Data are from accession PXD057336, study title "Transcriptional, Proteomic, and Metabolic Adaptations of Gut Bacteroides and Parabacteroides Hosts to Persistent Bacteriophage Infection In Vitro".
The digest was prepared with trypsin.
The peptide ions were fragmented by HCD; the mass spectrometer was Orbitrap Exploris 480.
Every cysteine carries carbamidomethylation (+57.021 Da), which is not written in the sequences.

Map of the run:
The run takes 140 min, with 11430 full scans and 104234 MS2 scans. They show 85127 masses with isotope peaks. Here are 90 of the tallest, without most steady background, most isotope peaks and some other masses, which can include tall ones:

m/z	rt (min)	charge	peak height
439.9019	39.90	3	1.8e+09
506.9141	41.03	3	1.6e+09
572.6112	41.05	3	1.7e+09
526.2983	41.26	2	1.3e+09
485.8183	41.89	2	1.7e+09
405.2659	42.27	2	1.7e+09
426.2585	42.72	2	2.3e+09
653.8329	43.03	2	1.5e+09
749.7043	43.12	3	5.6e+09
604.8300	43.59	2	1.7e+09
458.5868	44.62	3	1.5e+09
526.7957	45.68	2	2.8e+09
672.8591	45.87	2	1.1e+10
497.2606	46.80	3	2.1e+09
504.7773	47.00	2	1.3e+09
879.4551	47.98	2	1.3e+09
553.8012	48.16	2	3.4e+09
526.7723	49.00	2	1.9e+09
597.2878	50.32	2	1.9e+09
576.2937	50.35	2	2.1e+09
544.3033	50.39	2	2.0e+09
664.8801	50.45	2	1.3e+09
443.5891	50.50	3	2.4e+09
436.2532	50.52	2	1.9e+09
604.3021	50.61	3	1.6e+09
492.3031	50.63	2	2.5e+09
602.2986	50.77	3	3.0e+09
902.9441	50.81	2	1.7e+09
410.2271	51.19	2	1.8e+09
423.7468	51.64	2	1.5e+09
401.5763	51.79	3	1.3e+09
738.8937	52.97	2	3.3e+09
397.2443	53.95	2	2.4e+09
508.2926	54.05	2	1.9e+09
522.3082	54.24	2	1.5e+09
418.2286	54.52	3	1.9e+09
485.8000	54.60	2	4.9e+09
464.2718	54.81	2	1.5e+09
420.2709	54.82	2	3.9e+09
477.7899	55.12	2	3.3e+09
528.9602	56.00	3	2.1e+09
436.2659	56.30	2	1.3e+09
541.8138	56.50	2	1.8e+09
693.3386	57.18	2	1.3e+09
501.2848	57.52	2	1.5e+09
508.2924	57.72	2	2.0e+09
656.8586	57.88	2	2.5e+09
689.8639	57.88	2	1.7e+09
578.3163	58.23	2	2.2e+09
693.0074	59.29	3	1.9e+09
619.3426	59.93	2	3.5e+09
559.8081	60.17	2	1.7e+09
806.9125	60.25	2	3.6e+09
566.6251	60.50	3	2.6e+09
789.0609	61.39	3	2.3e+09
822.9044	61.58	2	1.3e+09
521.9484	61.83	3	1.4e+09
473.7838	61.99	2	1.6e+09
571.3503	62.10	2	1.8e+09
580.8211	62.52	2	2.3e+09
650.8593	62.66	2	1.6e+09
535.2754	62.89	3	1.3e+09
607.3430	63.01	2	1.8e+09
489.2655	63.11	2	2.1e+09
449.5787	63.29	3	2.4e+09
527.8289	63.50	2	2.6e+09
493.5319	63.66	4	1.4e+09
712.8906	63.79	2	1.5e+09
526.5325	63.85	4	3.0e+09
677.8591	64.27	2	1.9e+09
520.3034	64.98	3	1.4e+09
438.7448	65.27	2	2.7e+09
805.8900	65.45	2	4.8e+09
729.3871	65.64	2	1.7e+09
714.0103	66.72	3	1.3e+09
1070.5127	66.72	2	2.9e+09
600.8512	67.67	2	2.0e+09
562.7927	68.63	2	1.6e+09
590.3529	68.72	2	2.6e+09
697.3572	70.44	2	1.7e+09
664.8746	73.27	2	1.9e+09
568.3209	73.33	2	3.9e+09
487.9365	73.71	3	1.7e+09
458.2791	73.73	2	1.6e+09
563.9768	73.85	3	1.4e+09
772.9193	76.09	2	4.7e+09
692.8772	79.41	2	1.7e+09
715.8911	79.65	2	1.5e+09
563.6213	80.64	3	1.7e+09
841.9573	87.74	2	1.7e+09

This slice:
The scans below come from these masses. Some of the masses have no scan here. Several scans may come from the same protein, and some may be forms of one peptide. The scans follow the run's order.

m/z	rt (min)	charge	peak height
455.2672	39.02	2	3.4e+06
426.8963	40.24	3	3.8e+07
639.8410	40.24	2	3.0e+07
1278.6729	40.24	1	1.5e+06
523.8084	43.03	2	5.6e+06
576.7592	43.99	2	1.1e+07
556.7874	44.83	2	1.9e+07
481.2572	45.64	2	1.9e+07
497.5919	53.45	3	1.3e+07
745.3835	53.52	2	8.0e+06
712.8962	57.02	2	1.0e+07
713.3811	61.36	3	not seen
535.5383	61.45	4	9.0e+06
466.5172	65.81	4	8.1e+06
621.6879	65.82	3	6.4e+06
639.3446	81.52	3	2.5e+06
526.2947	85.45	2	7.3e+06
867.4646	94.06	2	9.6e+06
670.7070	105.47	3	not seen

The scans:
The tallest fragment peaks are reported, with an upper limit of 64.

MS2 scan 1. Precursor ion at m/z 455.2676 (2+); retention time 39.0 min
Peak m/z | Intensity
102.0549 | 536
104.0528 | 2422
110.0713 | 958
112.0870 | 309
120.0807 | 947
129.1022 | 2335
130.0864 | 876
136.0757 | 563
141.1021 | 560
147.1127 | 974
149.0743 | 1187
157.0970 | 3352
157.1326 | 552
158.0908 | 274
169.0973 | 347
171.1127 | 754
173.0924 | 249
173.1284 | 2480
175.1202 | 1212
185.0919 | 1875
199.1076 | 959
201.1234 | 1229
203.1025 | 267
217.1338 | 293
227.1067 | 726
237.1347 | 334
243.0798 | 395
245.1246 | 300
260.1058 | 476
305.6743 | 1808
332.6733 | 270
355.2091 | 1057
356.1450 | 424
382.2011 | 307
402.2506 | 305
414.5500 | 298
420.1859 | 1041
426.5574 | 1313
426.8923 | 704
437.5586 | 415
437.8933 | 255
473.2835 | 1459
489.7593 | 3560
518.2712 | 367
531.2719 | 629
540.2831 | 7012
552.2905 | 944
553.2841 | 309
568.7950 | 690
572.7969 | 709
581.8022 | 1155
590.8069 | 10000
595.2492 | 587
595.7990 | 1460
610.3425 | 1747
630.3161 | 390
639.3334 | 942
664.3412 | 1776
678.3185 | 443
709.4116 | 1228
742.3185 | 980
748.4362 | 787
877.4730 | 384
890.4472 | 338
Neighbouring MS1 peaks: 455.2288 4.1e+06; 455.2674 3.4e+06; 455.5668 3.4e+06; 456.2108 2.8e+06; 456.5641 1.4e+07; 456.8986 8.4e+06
Peptide call: SIVHALNR
Estimated probability: 99%
Ions assigned: y(1) (175.1202), y(3) (402.2506), y(4) (473.2835), y(5) (610.3425), y(5)++ (305.6743), y(6) (709.4116), y(6)++ (355.2091), b(2) (201.1234), y(1)-NH3 (158.0908), a(2) (173.1284), immonium H (110.0713), immonium R-NH3 (112.0870)

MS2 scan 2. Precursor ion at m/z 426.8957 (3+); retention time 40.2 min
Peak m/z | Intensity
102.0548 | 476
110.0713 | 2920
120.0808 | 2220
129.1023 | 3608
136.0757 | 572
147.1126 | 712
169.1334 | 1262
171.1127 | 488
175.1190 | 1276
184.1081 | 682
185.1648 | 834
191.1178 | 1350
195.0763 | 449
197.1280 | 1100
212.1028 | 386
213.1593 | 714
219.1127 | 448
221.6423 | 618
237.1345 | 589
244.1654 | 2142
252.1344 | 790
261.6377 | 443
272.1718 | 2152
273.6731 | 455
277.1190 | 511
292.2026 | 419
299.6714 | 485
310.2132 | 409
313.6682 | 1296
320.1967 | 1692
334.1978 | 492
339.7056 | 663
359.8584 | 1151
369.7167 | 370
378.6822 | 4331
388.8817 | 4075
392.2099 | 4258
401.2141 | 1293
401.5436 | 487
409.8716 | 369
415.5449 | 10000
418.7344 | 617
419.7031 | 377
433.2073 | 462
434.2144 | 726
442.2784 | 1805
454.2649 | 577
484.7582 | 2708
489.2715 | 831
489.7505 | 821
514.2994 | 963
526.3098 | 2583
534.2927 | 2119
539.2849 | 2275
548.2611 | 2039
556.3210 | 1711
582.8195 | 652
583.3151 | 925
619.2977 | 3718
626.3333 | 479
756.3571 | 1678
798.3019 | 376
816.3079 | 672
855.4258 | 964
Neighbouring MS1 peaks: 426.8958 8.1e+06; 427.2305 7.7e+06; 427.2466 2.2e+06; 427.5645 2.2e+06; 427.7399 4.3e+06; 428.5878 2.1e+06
Peptide call: NPVIVHANCVR
Estimated probability: 99%
Ions assigned: y(1) (175.1190), y(3) (434.2144), y(4) (548.2611), y(5) (619.2977), y(6) (756.3571), y(6)++ (378.6822), y(7) (855.4258), y(8)++ (484.7582), y(9)++ (534.2927), y(10)++ (582.8195), y(10)+++ (388.8817), b(2) (212.1028), y(7)-NH3++ (419.7031), b(2)-NH3 (195.0763), a(2) (184.1081), internal PVI (310.2132), immonium H (110.0713)

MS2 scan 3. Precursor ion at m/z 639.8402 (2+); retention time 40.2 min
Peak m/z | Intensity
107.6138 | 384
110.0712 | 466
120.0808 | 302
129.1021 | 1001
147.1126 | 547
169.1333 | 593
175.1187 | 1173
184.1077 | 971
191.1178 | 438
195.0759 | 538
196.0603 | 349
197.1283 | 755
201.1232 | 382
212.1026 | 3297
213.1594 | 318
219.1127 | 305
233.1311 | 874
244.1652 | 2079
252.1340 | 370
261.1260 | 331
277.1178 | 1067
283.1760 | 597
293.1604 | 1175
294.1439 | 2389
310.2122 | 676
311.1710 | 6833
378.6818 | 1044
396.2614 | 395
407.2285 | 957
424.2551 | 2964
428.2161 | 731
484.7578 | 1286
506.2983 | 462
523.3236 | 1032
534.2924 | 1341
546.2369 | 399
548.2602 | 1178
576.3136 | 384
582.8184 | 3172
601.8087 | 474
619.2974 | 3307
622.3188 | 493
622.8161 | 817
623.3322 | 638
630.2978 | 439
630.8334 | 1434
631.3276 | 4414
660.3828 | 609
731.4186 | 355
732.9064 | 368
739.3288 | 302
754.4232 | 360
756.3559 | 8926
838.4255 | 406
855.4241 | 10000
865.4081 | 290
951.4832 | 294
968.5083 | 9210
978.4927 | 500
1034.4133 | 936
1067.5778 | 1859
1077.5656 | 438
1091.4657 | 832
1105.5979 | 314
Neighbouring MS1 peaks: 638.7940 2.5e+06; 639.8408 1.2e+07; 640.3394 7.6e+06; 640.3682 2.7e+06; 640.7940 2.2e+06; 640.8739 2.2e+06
The same neutral mass as scan 2, in a different charge state and at about the same time. The peaks in common include that scan's y(4), y(5), y(6), y(6)++, y(7), y(8)++, y(9)++ and y(10)++.
Peptide call: NPVIVHANCVR
Estimated probability: 99%
Ions assigned: y(1) (175.1187), y(4) (548.2602), y(5) (619.2974), y(6) (756.3559), y(6)++ (378.6818), y(7) (855.4241), y(7)++ (428.2161), y(8) (968.5083), y(8)++ (484.7578), y(9) (1067.5778), y(9)++ (534.2924), y(10)++ (582.8184), b(2) (212.1026), b(3) (311.1710), b(4) (424.2551), b(5) (523.3236), b(6) (660.3828), b(7) (731.4186), y(6)-NH3 (739.3288), y(8)-NH3 (951.4832), b(2)-NH3 (195.0759), b(3)-H2O (293.1604), b(3)-NH3 (294.1439), b(4)-NH3 (407.2285), b(5)-NH3 (506.2983), a(2) (184.1077), a(3) (283.1760), a(4) (396.2614), p-H2O++ (630.8334), p-NH3++ (631.3276), internal PV-CO (169.1333), internal PV (197.1283), internal VI (213.1594), internal PVI (310.2122), immonium H (110.0712)

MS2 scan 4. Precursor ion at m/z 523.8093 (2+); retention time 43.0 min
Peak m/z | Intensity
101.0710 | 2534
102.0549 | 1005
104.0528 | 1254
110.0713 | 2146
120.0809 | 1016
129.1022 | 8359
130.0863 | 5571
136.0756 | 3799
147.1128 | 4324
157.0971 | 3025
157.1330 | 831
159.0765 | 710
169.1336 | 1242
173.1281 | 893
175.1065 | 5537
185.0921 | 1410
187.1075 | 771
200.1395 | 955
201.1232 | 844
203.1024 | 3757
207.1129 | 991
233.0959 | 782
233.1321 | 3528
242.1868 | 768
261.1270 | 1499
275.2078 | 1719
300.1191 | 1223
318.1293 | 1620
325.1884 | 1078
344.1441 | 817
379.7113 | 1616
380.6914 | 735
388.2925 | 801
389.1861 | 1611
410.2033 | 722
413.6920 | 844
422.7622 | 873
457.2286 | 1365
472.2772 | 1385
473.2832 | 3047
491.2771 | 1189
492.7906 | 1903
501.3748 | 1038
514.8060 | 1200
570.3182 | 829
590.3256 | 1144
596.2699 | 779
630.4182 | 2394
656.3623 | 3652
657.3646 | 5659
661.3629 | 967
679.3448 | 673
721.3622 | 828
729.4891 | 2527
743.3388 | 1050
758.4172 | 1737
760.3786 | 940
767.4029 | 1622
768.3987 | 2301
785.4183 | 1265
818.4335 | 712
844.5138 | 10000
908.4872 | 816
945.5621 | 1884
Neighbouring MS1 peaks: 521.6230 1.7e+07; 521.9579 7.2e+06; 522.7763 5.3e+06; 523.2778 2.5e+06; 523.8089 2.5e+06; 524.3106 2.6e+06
Peptide call: TTDVELLKK
Estimated probability: 99%
Ions assigned: y(1) (147.1128), y(2) (275.2078), y(3) (388.2925), y(4) (501.3748), y(5) (630.4182), y(6) (729.4891), y(7) (844.5138), y(7)++ (422.7622), y(8) (945.5621), y(8)++ (473.2832), b(2) (203.1024), b(3) (318.1293), y(1)-H2O (129.1022), y(1)-NH3 (130.0863), b(2)-H2O (185.0921), b(3)-H2O (300.1191), a(2) (175.1065), p-H2O++ (514.8060), internal DVE (344.1441), internal DVEL (457.2286), immonium E (102.0549)

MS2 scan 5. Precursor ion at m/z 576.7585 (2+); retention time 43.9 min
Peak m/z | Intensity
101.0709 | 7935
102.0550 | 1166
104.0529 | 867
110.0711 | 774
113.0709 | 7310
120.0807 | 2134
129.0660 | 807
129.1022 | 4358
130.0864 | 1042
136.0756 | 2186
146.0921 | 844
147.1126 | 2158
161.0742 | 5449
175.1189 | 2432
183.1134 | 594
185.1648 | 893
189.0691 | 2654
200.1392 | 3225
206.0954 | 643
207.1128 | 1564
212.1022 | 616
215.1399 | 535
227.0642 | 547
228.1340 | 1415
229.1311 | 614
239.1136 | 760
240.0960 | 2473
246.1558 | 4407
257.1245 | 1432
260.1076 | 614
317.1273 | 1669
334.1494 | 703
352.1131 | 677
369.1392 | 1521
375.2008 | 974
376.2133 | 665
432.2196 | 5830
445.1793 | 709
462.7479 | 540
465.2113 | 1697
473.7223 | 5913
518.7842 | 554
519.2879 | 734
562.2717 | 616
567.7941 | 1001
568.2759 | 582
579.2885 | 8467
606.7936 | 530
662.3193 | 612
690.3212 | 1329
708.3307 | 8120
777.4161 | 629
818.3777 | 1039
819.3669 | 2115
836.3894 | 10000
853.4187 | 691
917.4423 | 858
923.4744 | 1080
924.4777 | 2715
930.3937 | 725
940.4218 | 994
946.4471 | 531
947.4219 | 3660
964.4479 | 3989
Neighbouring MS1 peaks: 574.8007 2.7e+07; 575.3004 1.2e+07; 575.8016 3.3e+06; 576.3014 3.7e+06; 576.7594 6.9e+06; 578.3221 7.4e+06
Peptide call: GMQQEFGEAR
Estimated probability: 99%
Ions assigned: y(1) (175.1189), y(2) (246.1558), y(3) (375.2008), y(4) (432.2196), y(5) (579.2885), y(6) (708.3307), y(7) (836.3894), y(8) (964.4479), b(2) (189.0691), b(3) (317.1273), y(2)-NH3 (229.1311), y(6)-H2O (690.3212), y(7)-H2O (818.3777), y(7)-NH3 (819.3669), y(8)-NH3 (947.4219), y(8)-H2O++ (473.7223), a(2) (161.0742), internal QQ (257.1245), internal MQ (260.1076), immonium Q (101.0709), immonium E (102.0550), immonium M (104.0529), immonium F (120.0807)

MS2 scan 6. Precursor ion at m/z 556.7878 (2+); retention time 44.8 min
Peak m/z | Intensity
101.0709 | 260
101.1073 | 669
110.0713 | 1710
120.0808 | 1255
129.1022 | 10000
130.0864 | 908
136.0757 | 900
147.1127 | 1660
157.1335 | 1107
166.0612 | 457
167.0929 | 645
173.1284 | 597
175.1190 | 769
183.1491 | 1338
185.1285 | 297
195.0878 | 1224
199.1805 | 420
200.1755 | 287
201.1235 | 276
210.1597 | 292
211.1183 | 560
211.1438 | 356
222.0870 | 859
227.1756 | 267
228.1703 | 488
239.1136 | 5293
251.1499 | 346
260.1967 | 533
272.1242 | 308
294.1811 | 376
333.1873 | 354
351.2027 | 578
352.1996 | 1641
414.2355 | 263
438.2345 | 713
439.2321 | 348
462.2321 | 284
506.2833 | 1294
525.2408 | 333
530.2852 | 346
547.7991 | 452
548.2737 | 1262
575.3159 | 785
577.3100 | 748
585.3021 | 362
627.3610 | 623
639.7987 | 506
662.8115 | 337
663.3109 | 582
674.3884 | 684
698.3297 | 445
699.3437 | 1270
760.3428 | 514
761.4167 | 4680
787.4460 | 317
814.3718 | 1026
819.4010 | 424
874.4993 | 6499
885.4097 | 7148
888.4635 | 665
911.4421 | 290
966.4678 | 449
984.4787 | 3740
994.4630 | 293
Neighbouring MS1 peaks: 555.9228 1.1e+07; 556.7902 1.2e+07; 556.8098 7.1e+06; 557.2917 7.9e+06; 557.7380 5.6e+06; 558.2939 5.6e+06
Peptide call: KVADNFSGFK
Estimated probability: 99%
Ions assigned: y(1) (147.1127), y(2) (294.1811), y(3) (351.2027), y(4) (438.2345), y(5) (585.3021), y(6) (699.3437), y(7) (814.3718), y(8) (885.4097), y(9) (984.4787), b(2) (228.1703), b(4) (414.2355), b(8) (819.4010), b(9) (966.4678), y(1)-H2O (129.1022), y(1)-NH3 (130.0864), b(2)-H2O (210.1597), b(2)-NH3 (211.1438), a(1) (101.1073), a(2) (200.1755), p-NH3++ (548.2737), immonium F (120.0808)
Probably co-isolated: THLSVLEASR [z=2] - y(1) (175.1190), b(2) (239.1136), y(3) (333.1873), b(3) (352.1996), b(4) (439.2321), y(4) (462.2321), y(5) (575.3159), y(7) (761.4167), y(8) (874.4993)

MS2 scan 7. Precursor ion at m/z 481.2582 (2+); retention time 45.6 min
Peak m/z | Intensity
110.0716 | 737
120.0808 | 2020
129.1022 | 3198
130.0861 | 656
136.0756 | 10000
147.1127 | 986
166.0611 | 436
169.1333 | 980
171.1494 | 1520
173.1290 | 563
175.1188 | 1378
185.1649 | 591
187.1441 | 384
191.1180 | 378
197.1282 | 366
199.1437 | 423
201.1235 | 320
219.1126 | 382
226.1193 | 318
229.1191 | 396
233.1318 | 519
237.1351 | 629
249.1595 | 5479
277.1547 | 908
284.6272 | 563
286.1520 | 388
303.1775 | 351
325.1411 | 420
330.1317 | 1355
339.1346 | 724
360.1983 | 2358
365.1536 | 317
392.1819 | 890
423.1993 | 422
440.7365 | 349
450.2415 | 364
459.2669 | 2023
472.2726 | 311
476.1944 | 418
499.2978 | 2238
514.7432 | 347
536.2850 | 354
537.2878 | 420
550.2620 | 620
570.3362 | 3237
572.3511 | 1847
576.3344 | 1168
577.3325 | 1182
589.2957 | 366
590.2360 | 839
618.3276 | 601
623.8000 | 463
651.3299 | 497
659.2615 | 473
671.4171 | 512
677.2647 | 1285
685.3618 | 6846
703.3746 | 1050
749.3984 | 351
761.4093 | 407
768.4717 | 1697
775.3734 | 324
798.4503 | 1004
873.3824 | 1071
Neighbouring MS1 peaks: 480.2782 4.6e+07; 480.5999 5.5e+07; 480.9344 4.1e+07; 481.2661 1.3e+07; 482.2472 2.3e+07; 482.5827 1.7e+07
Peptide call: YLDAPVQR
Estimated probability: 99%
Ions assigned: y(1) (175.1188), y(2) (303.1775), y(4) (499.2978), y(5) (570.3362), y(6) (685.3618), y(7) (798.4503), b(2) (277.1547), b(3) (392.1819), y(2)-NH3 (286.1520), a(2) (249.1595), internal PV-CO (169.1333), internal PV (197.1282), internal LD-CO (201.1235), internal LD (229.1191), immonium Y (136.0756)
Probably co-isolated: RGDM(ox)NSPVLVGGAR [z=3] - y(4) (360.1983), y(5) (459.2669), b(4) (476.1944), y(6) (572.3511), b(5) (590.2360), y(7) (671.4171), b(6) (677.2647), y(8) (768.4717), b(8) (873.3824)

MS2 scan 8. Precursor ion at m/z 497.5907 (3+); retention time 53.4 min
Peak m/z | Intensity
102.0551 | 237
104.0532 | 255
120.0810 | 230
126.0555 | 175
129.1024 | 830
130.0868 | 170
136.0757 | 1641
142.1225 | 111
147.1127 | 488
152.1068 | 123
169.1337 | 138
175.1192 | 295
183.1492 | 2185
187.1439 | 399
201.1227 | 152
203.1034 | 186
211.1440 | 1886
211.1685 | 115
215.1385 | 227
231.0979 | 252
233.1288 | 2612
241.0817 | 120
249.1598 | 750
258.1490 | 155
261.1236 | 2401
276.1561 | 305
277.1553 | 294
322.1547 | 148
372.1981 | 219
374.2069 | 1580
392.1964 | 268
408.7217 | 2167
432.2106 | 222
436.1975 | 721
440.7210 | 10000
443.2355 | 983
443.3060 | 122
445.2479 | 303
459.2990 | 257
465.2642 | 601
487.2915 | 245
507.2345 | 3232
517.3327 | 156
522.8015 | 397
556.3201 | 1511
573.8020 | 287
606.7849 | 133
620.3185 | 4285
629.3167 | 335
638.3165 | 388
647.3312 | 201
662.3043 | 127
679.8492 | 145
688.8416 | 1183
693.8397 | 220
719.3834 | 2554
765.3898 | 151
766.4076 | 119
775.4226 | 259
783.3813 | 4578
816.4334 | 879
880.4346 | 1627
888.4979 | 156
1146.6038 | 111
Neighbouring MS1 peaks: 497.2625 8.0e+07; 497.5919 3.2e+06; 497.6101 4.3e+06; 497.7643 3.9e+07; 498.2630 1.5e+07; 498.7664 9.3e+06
Peptide call: LTEEELKEIEEK via the M+1 peak
Estimated probability: 90%
Ions assigned: y(1) (147.1127), y(2) (276.1561), y(3)++ (203.1034), y(5) (647.3312), y(6) (775.4226), y(7) (888.4979), y(9) (1146.6038), y(9)++ (573.8020), y(10)++ (638.3165), y(11)++ (688.8416), b(2) (215.1385), y(1)-H2O (129.1024), y(1)-NH3 (130.0868), y(2)-H2O (258.1490), y(5)-H2O (629.3167), y(11)-H2O++ (679.8492), a(2) (187.1439), immonium E (102.0551)

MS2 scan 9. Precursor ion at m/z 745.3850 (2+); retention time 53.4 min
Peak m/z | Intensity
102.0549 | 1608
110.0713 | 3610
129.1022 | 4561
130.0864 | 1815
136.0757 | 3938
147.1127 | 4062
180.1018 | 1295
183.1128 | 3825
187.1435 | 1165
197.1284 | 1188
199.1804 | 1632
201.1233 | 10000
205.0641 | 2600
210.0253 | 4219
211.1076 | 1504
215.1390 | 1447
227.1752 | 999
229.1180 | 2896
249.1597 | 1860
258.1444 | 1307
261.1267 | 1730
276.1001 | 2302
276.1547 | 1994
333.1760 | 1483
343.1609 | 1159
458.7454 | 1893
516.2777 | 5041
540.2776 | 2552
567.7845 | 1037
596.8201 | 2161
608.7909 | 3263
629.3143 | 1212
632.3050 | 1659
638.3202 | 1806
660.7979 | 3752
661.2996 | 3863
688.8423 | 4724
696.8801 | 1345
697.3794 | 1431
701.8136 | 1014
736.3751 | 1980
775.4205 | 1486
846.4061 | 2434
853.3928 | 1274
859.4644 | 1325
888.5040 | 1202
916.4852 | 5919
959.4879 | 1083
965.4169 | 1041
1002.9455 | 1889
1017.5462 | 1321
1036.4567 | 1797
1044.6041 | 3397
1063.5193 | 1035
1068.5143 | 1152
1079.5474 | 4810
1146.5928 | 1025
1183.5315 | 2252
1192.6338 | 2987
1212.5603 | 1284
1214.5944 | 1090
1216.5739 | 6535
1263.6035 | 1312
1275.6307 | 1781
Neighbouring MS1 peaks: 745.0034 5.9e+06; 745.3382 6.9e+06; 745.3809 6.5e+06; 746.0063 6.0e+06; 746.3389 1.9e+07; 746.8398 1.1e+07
Peptide call: LTEEELKEIEEK
Estimated probability: 99%
Ions assigned: y(1) (147.1127), y(2) (276.1547), y(6) (775.4205), y(7) (888.5040), y(8) (1017.5462), y(9) (1146.5928), y(10) (1275.6307), y(10)++ (638.3202), y(11)++ (688.8423), b(2) (215.1390), y(1)-H2O (129.1022), y(1)-NH3 (130.0864), y(2)-H2O (258.1444), y(5)-H2O (629.3143), b(2)-H2O (197.1284), a(2) (187.1435), p-H2O++ (736.3751), immonium E (102.0549)
Probably co-isolated: M(ox)GAPCIGINDSGGAR [z=2] - b(2) (205.0641), b(3) (276.1001), y(9) (846.4061), y(10) (959.4879), y(12) (1216.5739)

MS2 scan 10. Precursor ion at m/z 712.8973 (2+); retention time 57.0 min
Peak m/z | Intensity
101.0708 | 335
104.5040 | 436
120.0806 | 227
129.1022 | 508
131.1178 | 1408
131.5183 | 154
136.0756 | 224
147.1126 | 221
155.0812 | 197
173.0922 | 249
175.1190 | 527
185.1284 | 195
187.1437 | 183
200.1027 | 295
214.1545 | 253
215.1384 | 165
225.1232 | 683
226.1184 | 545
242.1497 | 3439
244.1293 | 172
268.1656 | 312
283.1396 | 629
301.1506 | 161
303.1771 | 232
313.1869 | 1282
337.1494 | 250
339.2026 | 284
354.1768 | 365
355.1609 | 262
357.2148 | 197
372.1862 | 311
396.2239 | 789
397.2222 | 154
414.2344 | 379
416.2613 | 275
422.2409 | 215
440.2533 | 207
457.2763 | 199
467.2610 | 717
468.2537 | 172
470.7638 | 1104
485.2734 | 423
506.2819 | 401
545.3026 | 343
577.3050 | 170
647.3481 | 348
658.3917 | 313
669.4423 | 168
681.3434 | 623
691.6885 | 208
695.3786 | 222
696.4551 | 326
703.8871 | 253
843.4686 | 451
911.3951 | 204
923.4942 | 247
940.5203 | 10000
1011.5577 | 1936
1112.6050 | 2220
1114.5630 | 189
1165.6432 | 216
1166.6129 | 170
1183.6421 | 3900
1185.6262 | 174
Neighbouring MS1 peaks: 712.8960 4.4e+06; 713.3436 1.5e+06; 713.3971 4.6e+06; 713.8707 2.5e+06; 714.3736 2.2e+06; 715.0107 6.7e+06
Peptide call: LQATAPGQIEIQR
Estimated probability: 99%
Ions assigned: y(1) (175.1190), y(2) (303.1771), y(3) (416.2613), y(4) (545.3026), y(5) (658.3917), y(7) (843.4686), y(7)++ (422.2409), y(8) (940.5203), y(8)++ (470.7638), y(9) (1011.5577), y(9)++ (506.2819), y(10) (1112.6050), y(11) (1183.6421), b(2) (242.1497), b(3) (313.1869), b(4) (414.2344), b(5) (485.2734), y(8)-NH3 (923.4942), y(11)-NH3 (1166.6129), y(12)-H2O++ (647.3481), b(2)-NH3 (225.1232), b(4)-H2O (396.2239), b(5)-H2O (467.2610), a(2) (214.1545), a(5) (457.2763), p-H2O++ (703.8871), internal PG (155.0812), internal AT (173.0922), internal QA (200.1027), internal APG (226.1184), internal ATA (244.1293), internal PGQ (283.1396), internal QAT (301.1506), internal APGQ (354.1768), internal QATA (372.1862), immonium Q (101.0708)

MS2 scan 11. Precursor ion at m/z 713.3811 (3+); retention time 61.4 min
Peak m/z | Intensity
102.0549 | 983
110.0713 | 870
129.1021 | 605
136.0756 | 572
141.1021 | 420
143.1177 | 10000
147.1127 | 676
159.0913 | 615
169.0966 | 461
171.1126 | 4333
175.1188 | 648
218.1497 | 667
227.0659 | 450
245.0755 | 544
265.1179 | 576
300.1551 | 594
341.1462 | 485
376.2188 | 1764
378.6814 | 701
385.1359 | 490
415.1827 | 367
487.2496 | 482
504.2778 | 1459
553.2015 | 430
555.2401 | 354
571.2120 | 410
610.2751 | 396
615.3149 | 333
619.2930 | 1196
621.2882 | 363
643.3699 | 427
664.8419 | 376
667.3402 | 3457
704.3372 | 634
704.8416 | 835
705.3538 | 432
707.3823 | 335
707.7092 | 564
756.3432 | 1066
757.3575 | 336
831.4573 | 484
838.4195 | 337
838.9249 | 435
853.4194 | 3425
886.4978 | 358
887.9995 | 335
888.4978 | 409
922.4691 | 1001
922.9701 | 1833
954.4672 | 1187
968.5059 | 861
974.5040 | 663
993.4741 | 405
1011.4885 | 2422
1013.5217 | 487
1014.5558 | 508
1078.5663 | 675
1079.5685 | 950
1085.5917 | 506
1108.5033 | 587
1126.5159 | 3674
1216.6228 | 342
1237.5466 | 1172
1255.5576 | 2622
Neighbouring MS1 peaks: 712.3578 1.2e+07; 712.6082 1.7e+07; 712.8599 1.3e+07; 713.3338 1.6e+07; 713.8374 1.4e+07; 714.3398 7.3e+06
Against scan 3, this peptide measures about 859.46 Da heavier. Shared peaks include that scan's y(1), y(5), y(6), y(6)++ and y(8).
Peptide call: EYALLNRNPVIVHANCVR
Estimated probability: 90%
Ions assigned: y(1) (175.1188), y(5) (619.2930), y(6) (756.3432), y(6)++ (378.6814), y(8) (968.5059), y(14)++ (831.4573), y(15)++ (887.9995), b(8) (974.5040), a(1) (102.0549), a(2) (265.1179), p-H2O+++ (707.3823), p-NH3+++ (707.7092), immonium H (110.0713), immonium Y (136.0756), y(15)++ 13C (888.4978)
Probably co-isolated: GIEDGTWYQGTAK [z=2] - y(1) (147.1127), b(2) (171.1126), y(2) (218.1497), b(3) (300.1551), y(4) (376.2188), b(4) (415.1827), y(5) (504.2778), y(6) (667.3402), y(7) (853.4194), y(8) (954.4672), y(9) (1011.4885), y(10) (1126.5159), y(11) (1255.5576)

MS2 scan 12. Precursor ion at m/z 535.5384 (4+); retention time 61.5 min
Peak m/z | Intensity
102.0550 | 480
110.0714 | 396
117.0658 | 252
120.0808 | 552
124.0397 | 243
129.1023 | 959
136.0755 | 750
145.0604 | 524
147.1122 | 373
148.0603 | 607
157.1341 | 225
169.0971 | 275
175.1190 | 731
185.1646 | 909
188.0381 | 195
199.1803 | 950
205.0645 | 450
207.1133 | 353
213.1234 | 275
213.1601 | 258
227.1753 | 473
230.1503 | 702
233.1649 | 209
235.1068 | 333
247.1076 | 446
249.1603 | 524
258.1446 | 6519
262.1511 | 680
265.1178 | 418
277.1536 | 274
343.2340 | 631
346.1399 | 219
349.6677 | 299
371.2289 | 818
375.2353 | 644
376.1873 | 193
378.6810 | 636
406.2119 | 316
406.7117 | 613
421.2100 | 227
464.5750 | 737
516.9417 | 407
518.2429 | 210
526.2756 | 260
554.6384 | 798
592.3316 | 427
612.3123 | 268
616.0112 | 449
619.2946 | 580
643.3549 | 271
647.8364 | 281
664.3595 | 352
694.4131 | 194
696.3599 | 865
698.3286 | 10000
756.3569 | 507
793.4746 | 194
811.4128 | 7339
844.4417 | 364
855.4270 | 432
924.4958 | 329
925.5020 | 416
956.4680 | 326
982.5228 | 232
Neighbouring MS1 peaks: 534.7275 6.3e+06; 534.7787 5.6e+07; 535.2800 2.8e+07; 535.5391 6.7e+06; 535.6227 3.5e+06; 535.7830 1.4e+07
Peptide call: EYALLNRNPVIVHANCVR via the M+1 peak
Estimated probability: 65%
Lower-ranked matches: EYALLDRNPVIVHANCVR (prob. 15%); anything else (prob. 20%)
More than one sequence is compatible with the scan.
Ions assigned, taking the likeliest candidate: y(1) (175.1190), y(5) (619.2946), y(6) (756.3569), y(6)++ (378.6810), y(7) (855.4270), y(13)+++ (516.9417), y(14)+++ (554.6384), y(15)+++ (592.3316), y(16)+++ (616.0112), b(3)-H2O (346.1399), b(15)-NH3++ (844.4417), a(1) (102.0550), a(2) (265.1178), immonium H (110.0714), immonium Y (136.0755)

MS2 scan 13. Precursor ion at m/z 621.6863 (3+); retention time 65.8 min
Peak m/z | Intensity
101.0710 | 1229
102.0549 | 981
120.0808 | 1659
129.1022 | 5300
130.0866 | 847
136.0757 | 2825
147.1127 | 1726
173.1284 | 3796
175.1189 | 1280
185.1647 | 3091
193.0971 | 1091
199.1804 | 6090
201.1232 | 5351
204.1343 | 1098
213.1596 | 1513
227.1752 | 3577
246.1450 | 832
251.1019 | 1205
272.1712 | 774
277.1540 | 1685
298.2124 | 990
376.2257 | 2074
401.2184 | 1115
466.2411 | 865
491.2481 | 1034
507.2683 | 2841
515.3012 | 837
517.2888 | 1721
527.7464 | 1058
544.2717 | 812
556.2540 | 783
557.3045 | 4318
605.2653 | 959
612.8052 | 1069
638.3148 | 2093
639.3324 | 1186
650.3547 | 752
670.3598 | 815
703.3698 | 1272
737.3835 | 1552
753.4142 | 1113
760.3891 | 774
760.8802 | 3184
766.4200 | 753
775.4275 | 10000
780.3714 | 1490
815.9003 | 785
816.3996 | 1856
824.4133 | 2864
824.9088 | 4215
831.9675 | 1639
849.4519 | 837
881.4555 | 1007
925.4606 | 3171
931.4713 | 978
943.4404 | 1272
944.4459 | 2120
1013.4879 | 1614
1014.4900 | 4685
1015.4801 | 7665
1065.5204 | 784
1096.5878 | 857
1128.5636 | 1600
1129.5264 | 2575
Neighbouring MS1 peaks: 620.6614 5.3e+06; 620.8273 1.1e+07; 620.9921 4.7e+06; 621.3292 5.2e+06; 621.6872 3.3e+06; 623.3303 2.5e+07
Peptide call: SLIPLDKETIYESVKK
Estimated probability: 90%
Ions assigned: y(1) (147.1127), y(6) (753.4142), y(9) (1096.5878), y(11)++ (670.3598), y(13)++ (775.4275), y(13)+++ (517.2888), y(14)++ (831.9675), b(2) (201.1232), y(1)-H2O (129.1022), y(1)-NH3 (130.0866), y(13)-H2O++ (766.4200), a(2) (173.1284), immonium E (102.0549), immonium Y (136.0757)
Probably co-isolated: IGM(ox)TSVFSAEGK [z=2] - y(2) (204.1343), y(5) (491.2481), y(6) (638.3148), y(7) (737.3835), y(8) (824.4133), y(9) (925.4606), y(11) (1129.5264)

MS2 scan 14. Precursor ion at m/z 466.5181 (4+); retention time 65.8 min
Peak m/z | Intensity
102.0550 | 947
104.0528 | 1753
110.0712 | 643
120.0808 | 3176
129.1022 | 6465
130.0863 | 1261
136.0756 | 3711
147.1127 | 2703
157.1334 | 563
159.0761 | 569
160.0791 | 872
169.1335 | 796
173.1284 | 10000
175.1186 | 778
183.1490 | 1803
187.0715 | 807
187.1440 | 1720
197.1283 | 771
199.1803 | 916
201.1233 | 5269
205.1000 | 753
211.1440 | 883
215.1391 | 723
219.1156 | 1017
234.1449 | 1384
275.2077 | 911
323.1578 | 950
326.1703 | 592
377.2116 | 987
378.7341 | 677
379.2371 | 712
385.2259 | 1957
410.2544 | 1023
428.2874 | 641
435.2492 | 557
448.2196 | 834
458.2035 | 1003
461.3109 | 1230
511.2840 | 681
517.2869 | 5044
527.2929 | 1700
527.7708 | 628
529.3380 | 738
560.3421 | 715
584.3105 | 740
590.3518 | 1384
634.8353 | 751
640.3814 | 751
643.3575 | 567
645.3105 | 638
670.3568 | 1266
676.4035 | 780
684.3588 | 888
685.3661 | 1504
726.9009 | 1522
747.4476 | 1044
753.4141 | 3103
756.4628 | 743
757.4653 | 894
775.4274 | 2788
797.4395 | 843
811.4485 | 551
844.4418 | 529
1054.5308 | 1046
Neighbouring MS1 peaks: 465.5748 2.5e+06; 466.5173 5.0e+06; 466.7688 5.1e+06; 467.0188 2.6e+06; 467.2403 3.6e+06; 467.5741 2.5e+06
The same neutral mass as scan 13, at another charge and at about the same time. Shared peaks include that scan's b(2), y(1), y(6), y(11)++, y(13)++ and y(13)+++.
Peptide call: SLIPLDKETIYESVKK
Estimated probability: 99%
Ions assigned: y(1) (147.1127), y(2) (275.2077), y(4) (461.3109), y(5) (590.3518), y(6) (753.4141), y(6)++ (377.2116), y(11)++ (670.3568), y(12)++ (726.9009), y(13)++ (775.4274), y(13)+++ (517.2869), b(2) (201.1233), y(1)-H2O (129.1022), y(1)-NH3 (130.0863), a(2) (173.1284), internal IP-CO (183.1490), internal TI-CO (187.1440), internal TI-H2O (197.1283), internal IP (211.1440), internal TI (215.1391), internal PLD (326.1703), internal PLDKET (684.3588), immonium E (102.0550), immonium Y (136.0756)

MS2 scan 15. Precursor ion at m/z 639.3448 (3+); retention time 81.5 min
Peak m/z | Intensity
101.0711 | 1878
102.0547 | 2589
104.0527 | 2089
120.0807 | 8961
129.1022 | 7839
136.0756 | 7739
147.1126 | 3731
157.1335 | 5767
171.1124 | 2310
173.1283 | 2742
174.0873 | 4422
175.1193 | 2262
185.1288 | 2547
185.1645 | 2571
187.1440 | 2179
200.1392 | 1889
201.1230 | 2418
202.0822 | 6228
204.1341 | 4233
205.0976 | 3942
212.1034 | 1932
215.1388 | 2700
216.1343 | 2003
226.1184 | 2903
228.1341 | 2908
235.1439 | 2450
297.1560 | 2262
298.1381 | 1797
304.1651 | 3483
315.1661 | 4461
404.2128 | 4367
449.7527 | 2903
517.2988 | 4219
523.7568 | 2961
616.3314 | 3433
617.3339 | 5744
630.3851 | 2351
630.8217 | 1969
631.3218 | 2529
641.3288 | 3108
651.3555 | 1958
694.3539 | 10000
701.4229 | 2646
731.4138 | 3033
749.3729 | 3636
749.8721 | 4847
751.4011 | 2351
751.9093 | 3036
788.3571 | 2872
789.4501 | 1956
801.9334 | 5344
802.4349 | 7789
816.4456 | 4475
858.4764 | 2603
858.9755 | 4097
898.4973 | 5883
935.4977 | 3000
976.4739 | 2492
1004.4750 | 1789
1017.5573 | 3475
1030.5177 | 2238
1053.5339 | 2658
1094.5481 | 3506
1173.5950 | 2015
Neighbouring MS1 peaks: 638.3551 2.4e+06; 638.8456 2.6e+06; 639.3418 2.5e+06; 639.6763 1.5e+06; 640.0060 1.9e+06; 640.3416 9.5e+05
Peptide call: unassigned
Several fragments fit a peptide of similar m/z: NSLTLSKEEVDALIAEGK [z=3] - y(1) (147.1126), b(2) (202.0822), y(2) (204.1341), b(3) (315.1661), y(4) (404.2128), y(5) (517.2988), b(6) (616.3314), y(6) (630.3851), y(7) (701.4229), y(8) (816.4456), y(11) (1173.5950)

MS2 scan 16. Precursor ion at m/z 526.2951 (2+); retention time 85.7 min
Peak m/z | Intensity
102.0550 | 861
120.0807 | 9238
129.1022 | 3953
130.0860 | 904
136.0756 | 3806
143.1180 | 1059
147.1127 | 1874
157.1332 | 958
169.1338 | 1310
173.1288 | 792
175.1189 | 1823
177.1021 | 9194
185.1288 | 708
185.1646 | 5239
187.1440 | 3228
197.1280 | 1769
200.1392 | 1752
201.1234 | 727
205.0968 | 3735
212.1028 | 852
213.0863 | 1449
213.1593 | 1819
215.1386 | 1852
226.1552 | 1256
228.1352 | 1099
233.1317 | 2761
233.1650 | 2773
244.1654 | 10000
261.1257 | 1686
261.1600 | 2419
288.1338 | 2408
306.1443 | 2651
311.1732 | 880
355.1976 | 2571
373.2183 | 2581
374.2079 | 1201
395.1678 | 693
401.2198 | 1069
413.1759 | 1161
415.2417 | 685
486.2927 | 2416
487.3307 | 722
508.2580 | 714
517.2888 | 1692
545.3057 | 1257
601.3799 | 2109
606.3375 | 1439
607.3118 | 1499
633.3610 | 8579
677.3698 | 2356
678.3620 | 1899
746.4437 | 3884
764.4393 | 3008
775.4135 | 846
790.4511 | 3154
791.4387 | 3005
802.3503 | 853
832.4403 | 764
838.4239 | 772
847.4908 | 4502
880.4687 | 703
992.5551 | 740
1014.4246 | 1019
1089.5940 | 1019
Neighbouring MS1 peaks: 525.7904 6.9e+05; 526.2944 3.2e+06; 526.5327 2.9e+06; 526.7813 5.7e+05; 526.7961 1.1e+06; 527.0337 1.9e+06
Peptide call: GFTLFIEPK
Estimated probability: 90%
Lower-ranked matches: GFTLFLEPK (prob. 10%)
These differ only by I and L, which have the same mass.
Ions assigned, taking the likeliest candidate: y(1) (147.1127), y(2) (244.1654), y(4) (486.2927), y(5) (633.3610), y(6) (746.4437), y(7) (847.4908), b(2) (205.0968), b(3) (306.1443), y(1)-H2O (129.1022), y(1)-NH3 (130.0860), y(2)-H2O (226.1552), y(3)-H2O (355.1976), y(7)-H2O++ (415.2417), b(3)-H2O (288.1338), b(4)-H2O (401.2198), a(2) (177.1021), p-H2O++ (517.2888), internal TL-CO (187.1440), internal TL-H2O (197.1280), internal TL (215.1386), internal LF-CO (233.1650), internal LF (261.1600), immonium E (102.0550), immonium F (120.0807)

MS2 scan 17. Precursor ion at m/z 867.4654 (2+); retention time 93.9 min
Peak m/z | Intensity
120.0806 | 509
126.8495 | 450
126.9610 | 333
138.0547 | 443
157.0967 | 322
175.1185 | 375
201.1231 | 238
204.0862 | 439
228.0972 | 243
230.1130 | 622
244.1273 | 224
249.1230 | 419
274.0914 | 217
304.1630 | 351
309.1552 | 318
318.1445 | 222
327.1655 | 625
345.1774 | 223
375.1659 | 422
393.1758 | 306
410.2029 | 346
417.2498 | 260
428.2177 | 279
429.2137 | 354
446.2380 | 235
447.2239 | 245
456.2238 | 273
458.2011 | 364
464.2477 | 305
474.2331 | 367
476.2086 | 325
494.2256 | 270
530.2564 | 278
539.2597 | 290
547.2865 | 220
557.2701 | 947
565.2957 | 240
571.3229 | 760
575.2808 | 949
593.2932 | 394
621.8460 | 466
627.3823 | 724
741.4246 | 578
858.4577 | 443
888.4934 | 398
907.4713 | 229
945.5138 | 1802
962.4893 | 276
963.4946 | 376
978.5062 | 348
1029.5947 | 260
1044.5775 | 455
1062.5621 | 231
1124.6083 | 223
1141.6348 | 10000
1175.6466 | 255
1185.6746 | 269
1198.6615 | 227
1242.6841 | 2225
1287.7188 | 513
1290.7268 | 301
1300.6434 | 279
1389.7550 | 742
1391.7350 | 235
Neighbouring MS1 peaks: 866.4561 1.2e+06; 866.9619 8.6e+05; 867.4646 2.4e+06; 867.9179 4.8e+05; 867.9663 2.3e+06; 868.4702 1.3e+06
Peptide call: VGSTFTPVGFNPILER
Estimated probability: 99%
Ions assigned: y(1) (175.1185), y(2) (304.1630), y(3) (417.2498), y(5) (627.3823), y(6) (741.4246), y(7) (888.4934), y(8) (945.5138), y(9) (1044.5775), y(10) (1141.6348), y(10)++ (571.3229), y(11) (1242.6841), y(11)++ (621.8460), y(12) (1389.7550), b(2) (157.0967), b(3) (244.1273), b(4) (345.1774), b(6) (593.2932), y(10)-NH3 (1124.6083), b(4)-H2O (327.1655), b(5)-H2O (474.2331), b(6)-H2O (575.2808), b(13)-NH3 (1300.6434), a(6) (565.2957), p-H2O++ (858.4577), internal TF (249.1230), internal GSTF (393.1758), internal TFTP (447.2239), immonium F (120.0806)

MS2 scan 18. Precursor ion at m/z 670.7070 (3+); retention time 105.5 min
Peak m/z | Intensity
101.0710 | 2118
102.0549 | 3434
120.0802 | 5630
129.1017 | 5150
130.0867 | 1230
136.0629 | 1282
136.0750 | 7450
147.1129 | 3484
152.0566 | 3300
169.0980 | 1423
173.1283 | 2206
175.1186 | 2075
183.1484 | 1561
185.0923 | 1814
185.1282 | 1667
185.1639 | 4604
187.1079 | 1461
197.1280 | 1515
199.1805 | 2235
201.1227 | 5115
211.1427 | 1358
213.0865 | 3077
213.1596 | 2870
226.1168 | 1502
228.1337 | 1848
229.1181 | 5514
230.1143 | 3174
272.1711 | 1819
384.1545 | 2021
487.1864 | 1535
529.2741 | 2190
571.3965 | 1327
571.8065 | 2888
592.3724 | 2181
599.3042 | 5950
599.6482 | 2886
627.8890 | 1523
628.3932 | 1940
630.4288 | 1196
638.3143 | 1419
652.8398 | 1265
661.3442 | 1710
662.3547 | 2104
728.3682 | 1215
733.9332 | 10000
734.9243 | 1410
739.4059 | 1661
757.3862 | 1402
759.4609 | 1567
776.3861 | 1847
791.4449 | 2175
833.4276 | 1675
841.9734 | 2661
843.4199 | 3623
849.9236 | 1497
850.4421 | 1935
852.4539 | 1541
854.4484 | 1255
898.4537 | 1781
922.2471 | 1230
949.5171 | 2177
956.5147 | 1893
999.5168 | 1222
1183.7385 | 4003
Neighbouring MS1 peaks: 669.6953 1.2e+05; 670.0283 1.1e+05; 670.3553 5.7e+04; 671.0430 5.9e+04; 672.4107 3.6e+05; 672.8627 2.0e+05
Peptide call: LDVTDPDAPTLLETLIRK
Estimated probability: 99%
Ions assigned: y(1) (147.1129), y(5) (630.4288), y(10) (1183.7385), y(10)++ (592.3724), y(11)++ (627.8890), y(13)++ (733.9332), y(14)++ (791.4449), y(15)++ (841.9734), b(2) (229.1181), y(1)-H2O (129.1017), y(1)-NH3 (130.0867), a(2) (201.1227), immonium E (102.0549), y(11)++ 13C (628.3932)

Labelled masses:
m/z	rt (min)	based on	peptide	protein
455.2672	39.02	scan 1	SIVHALNR	SDR family NAD(P)-dependent oxidoreductase (A0A4Q5HIF6)
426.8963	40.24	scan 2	NPVIVHANCVR	bfmBAB
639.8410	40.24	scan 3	NPVIVHANCVR	bfmBAB
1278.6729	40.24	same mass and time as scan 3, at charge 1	NPVIVHANCVR	bfmBAB
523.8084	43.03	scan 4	TTDVELLKK	bfmBAB
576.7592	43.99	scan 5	GMQQEFGEAR	bfmBAB
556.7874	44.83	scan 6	KVADNFSGFK	bfmBAB
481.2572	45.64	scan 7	YLDAPVQR	bfmBAB
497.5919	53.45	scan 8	LTEEELKEIEEK via the M+1 peak	bfmBAB
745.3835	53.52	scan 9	LTEEELKEIEEK	bfmBAB
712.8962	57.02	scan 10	LQATAPGQIEIQR	SDR family NAD(P)-dependent oxidoreductase (A0A4Q5HIF6)
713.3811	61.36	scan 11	EYALLNRNPVIVHANCVR	bfmBAB
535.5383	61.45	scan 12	EYALLNRNPVIVHANCVR via the M+1 peak (uncertain)	bfmBAB, if the peptide is right
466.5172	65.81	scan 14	SLIPLDKETIYESVKK	bfmBAB
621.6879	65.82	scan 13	SLIPLDKETIYESVKK	bfmBAB
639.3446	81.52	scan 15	unlabelled	-
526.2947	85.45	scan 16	GFTLFIEPK	bfmBAB
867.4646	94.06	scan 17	VGSTFTPVGFNPILER	bfmBAB
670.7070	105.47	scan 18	LDVTDPDAPTLLETLIRK	SDR family NAD(P)-dependent oxidoreductase (A0A4Q5HIF6)

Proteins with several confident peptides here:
- Scans 1, 10 and 18: 3 peptides of SDR family NAD(P)-dependent oxidoreductase (EAJ06_03125, A0A4Q5HIF6, Bacteroides intestinalis). These scans cover residues 41-71 and 201-208 of its 241 residues.
- Scans 2, 3, 4, 5, 6, 7, 8, 9, 11, 13, 14, 16 and 17: 10 peptides of 3-methyl-2-oxobutanoate dehydrogenase (2-methylpropanoyl-transferring) (bfmBAB, A0A6N2QZZ4, Bacteroides intestinalis). These scans cover residues 8-16, 198-207, 231-248, 289-300, 391-400, 516-524, 590-605 and 636-659 of its 678 residues. Scan 12 may belong here too.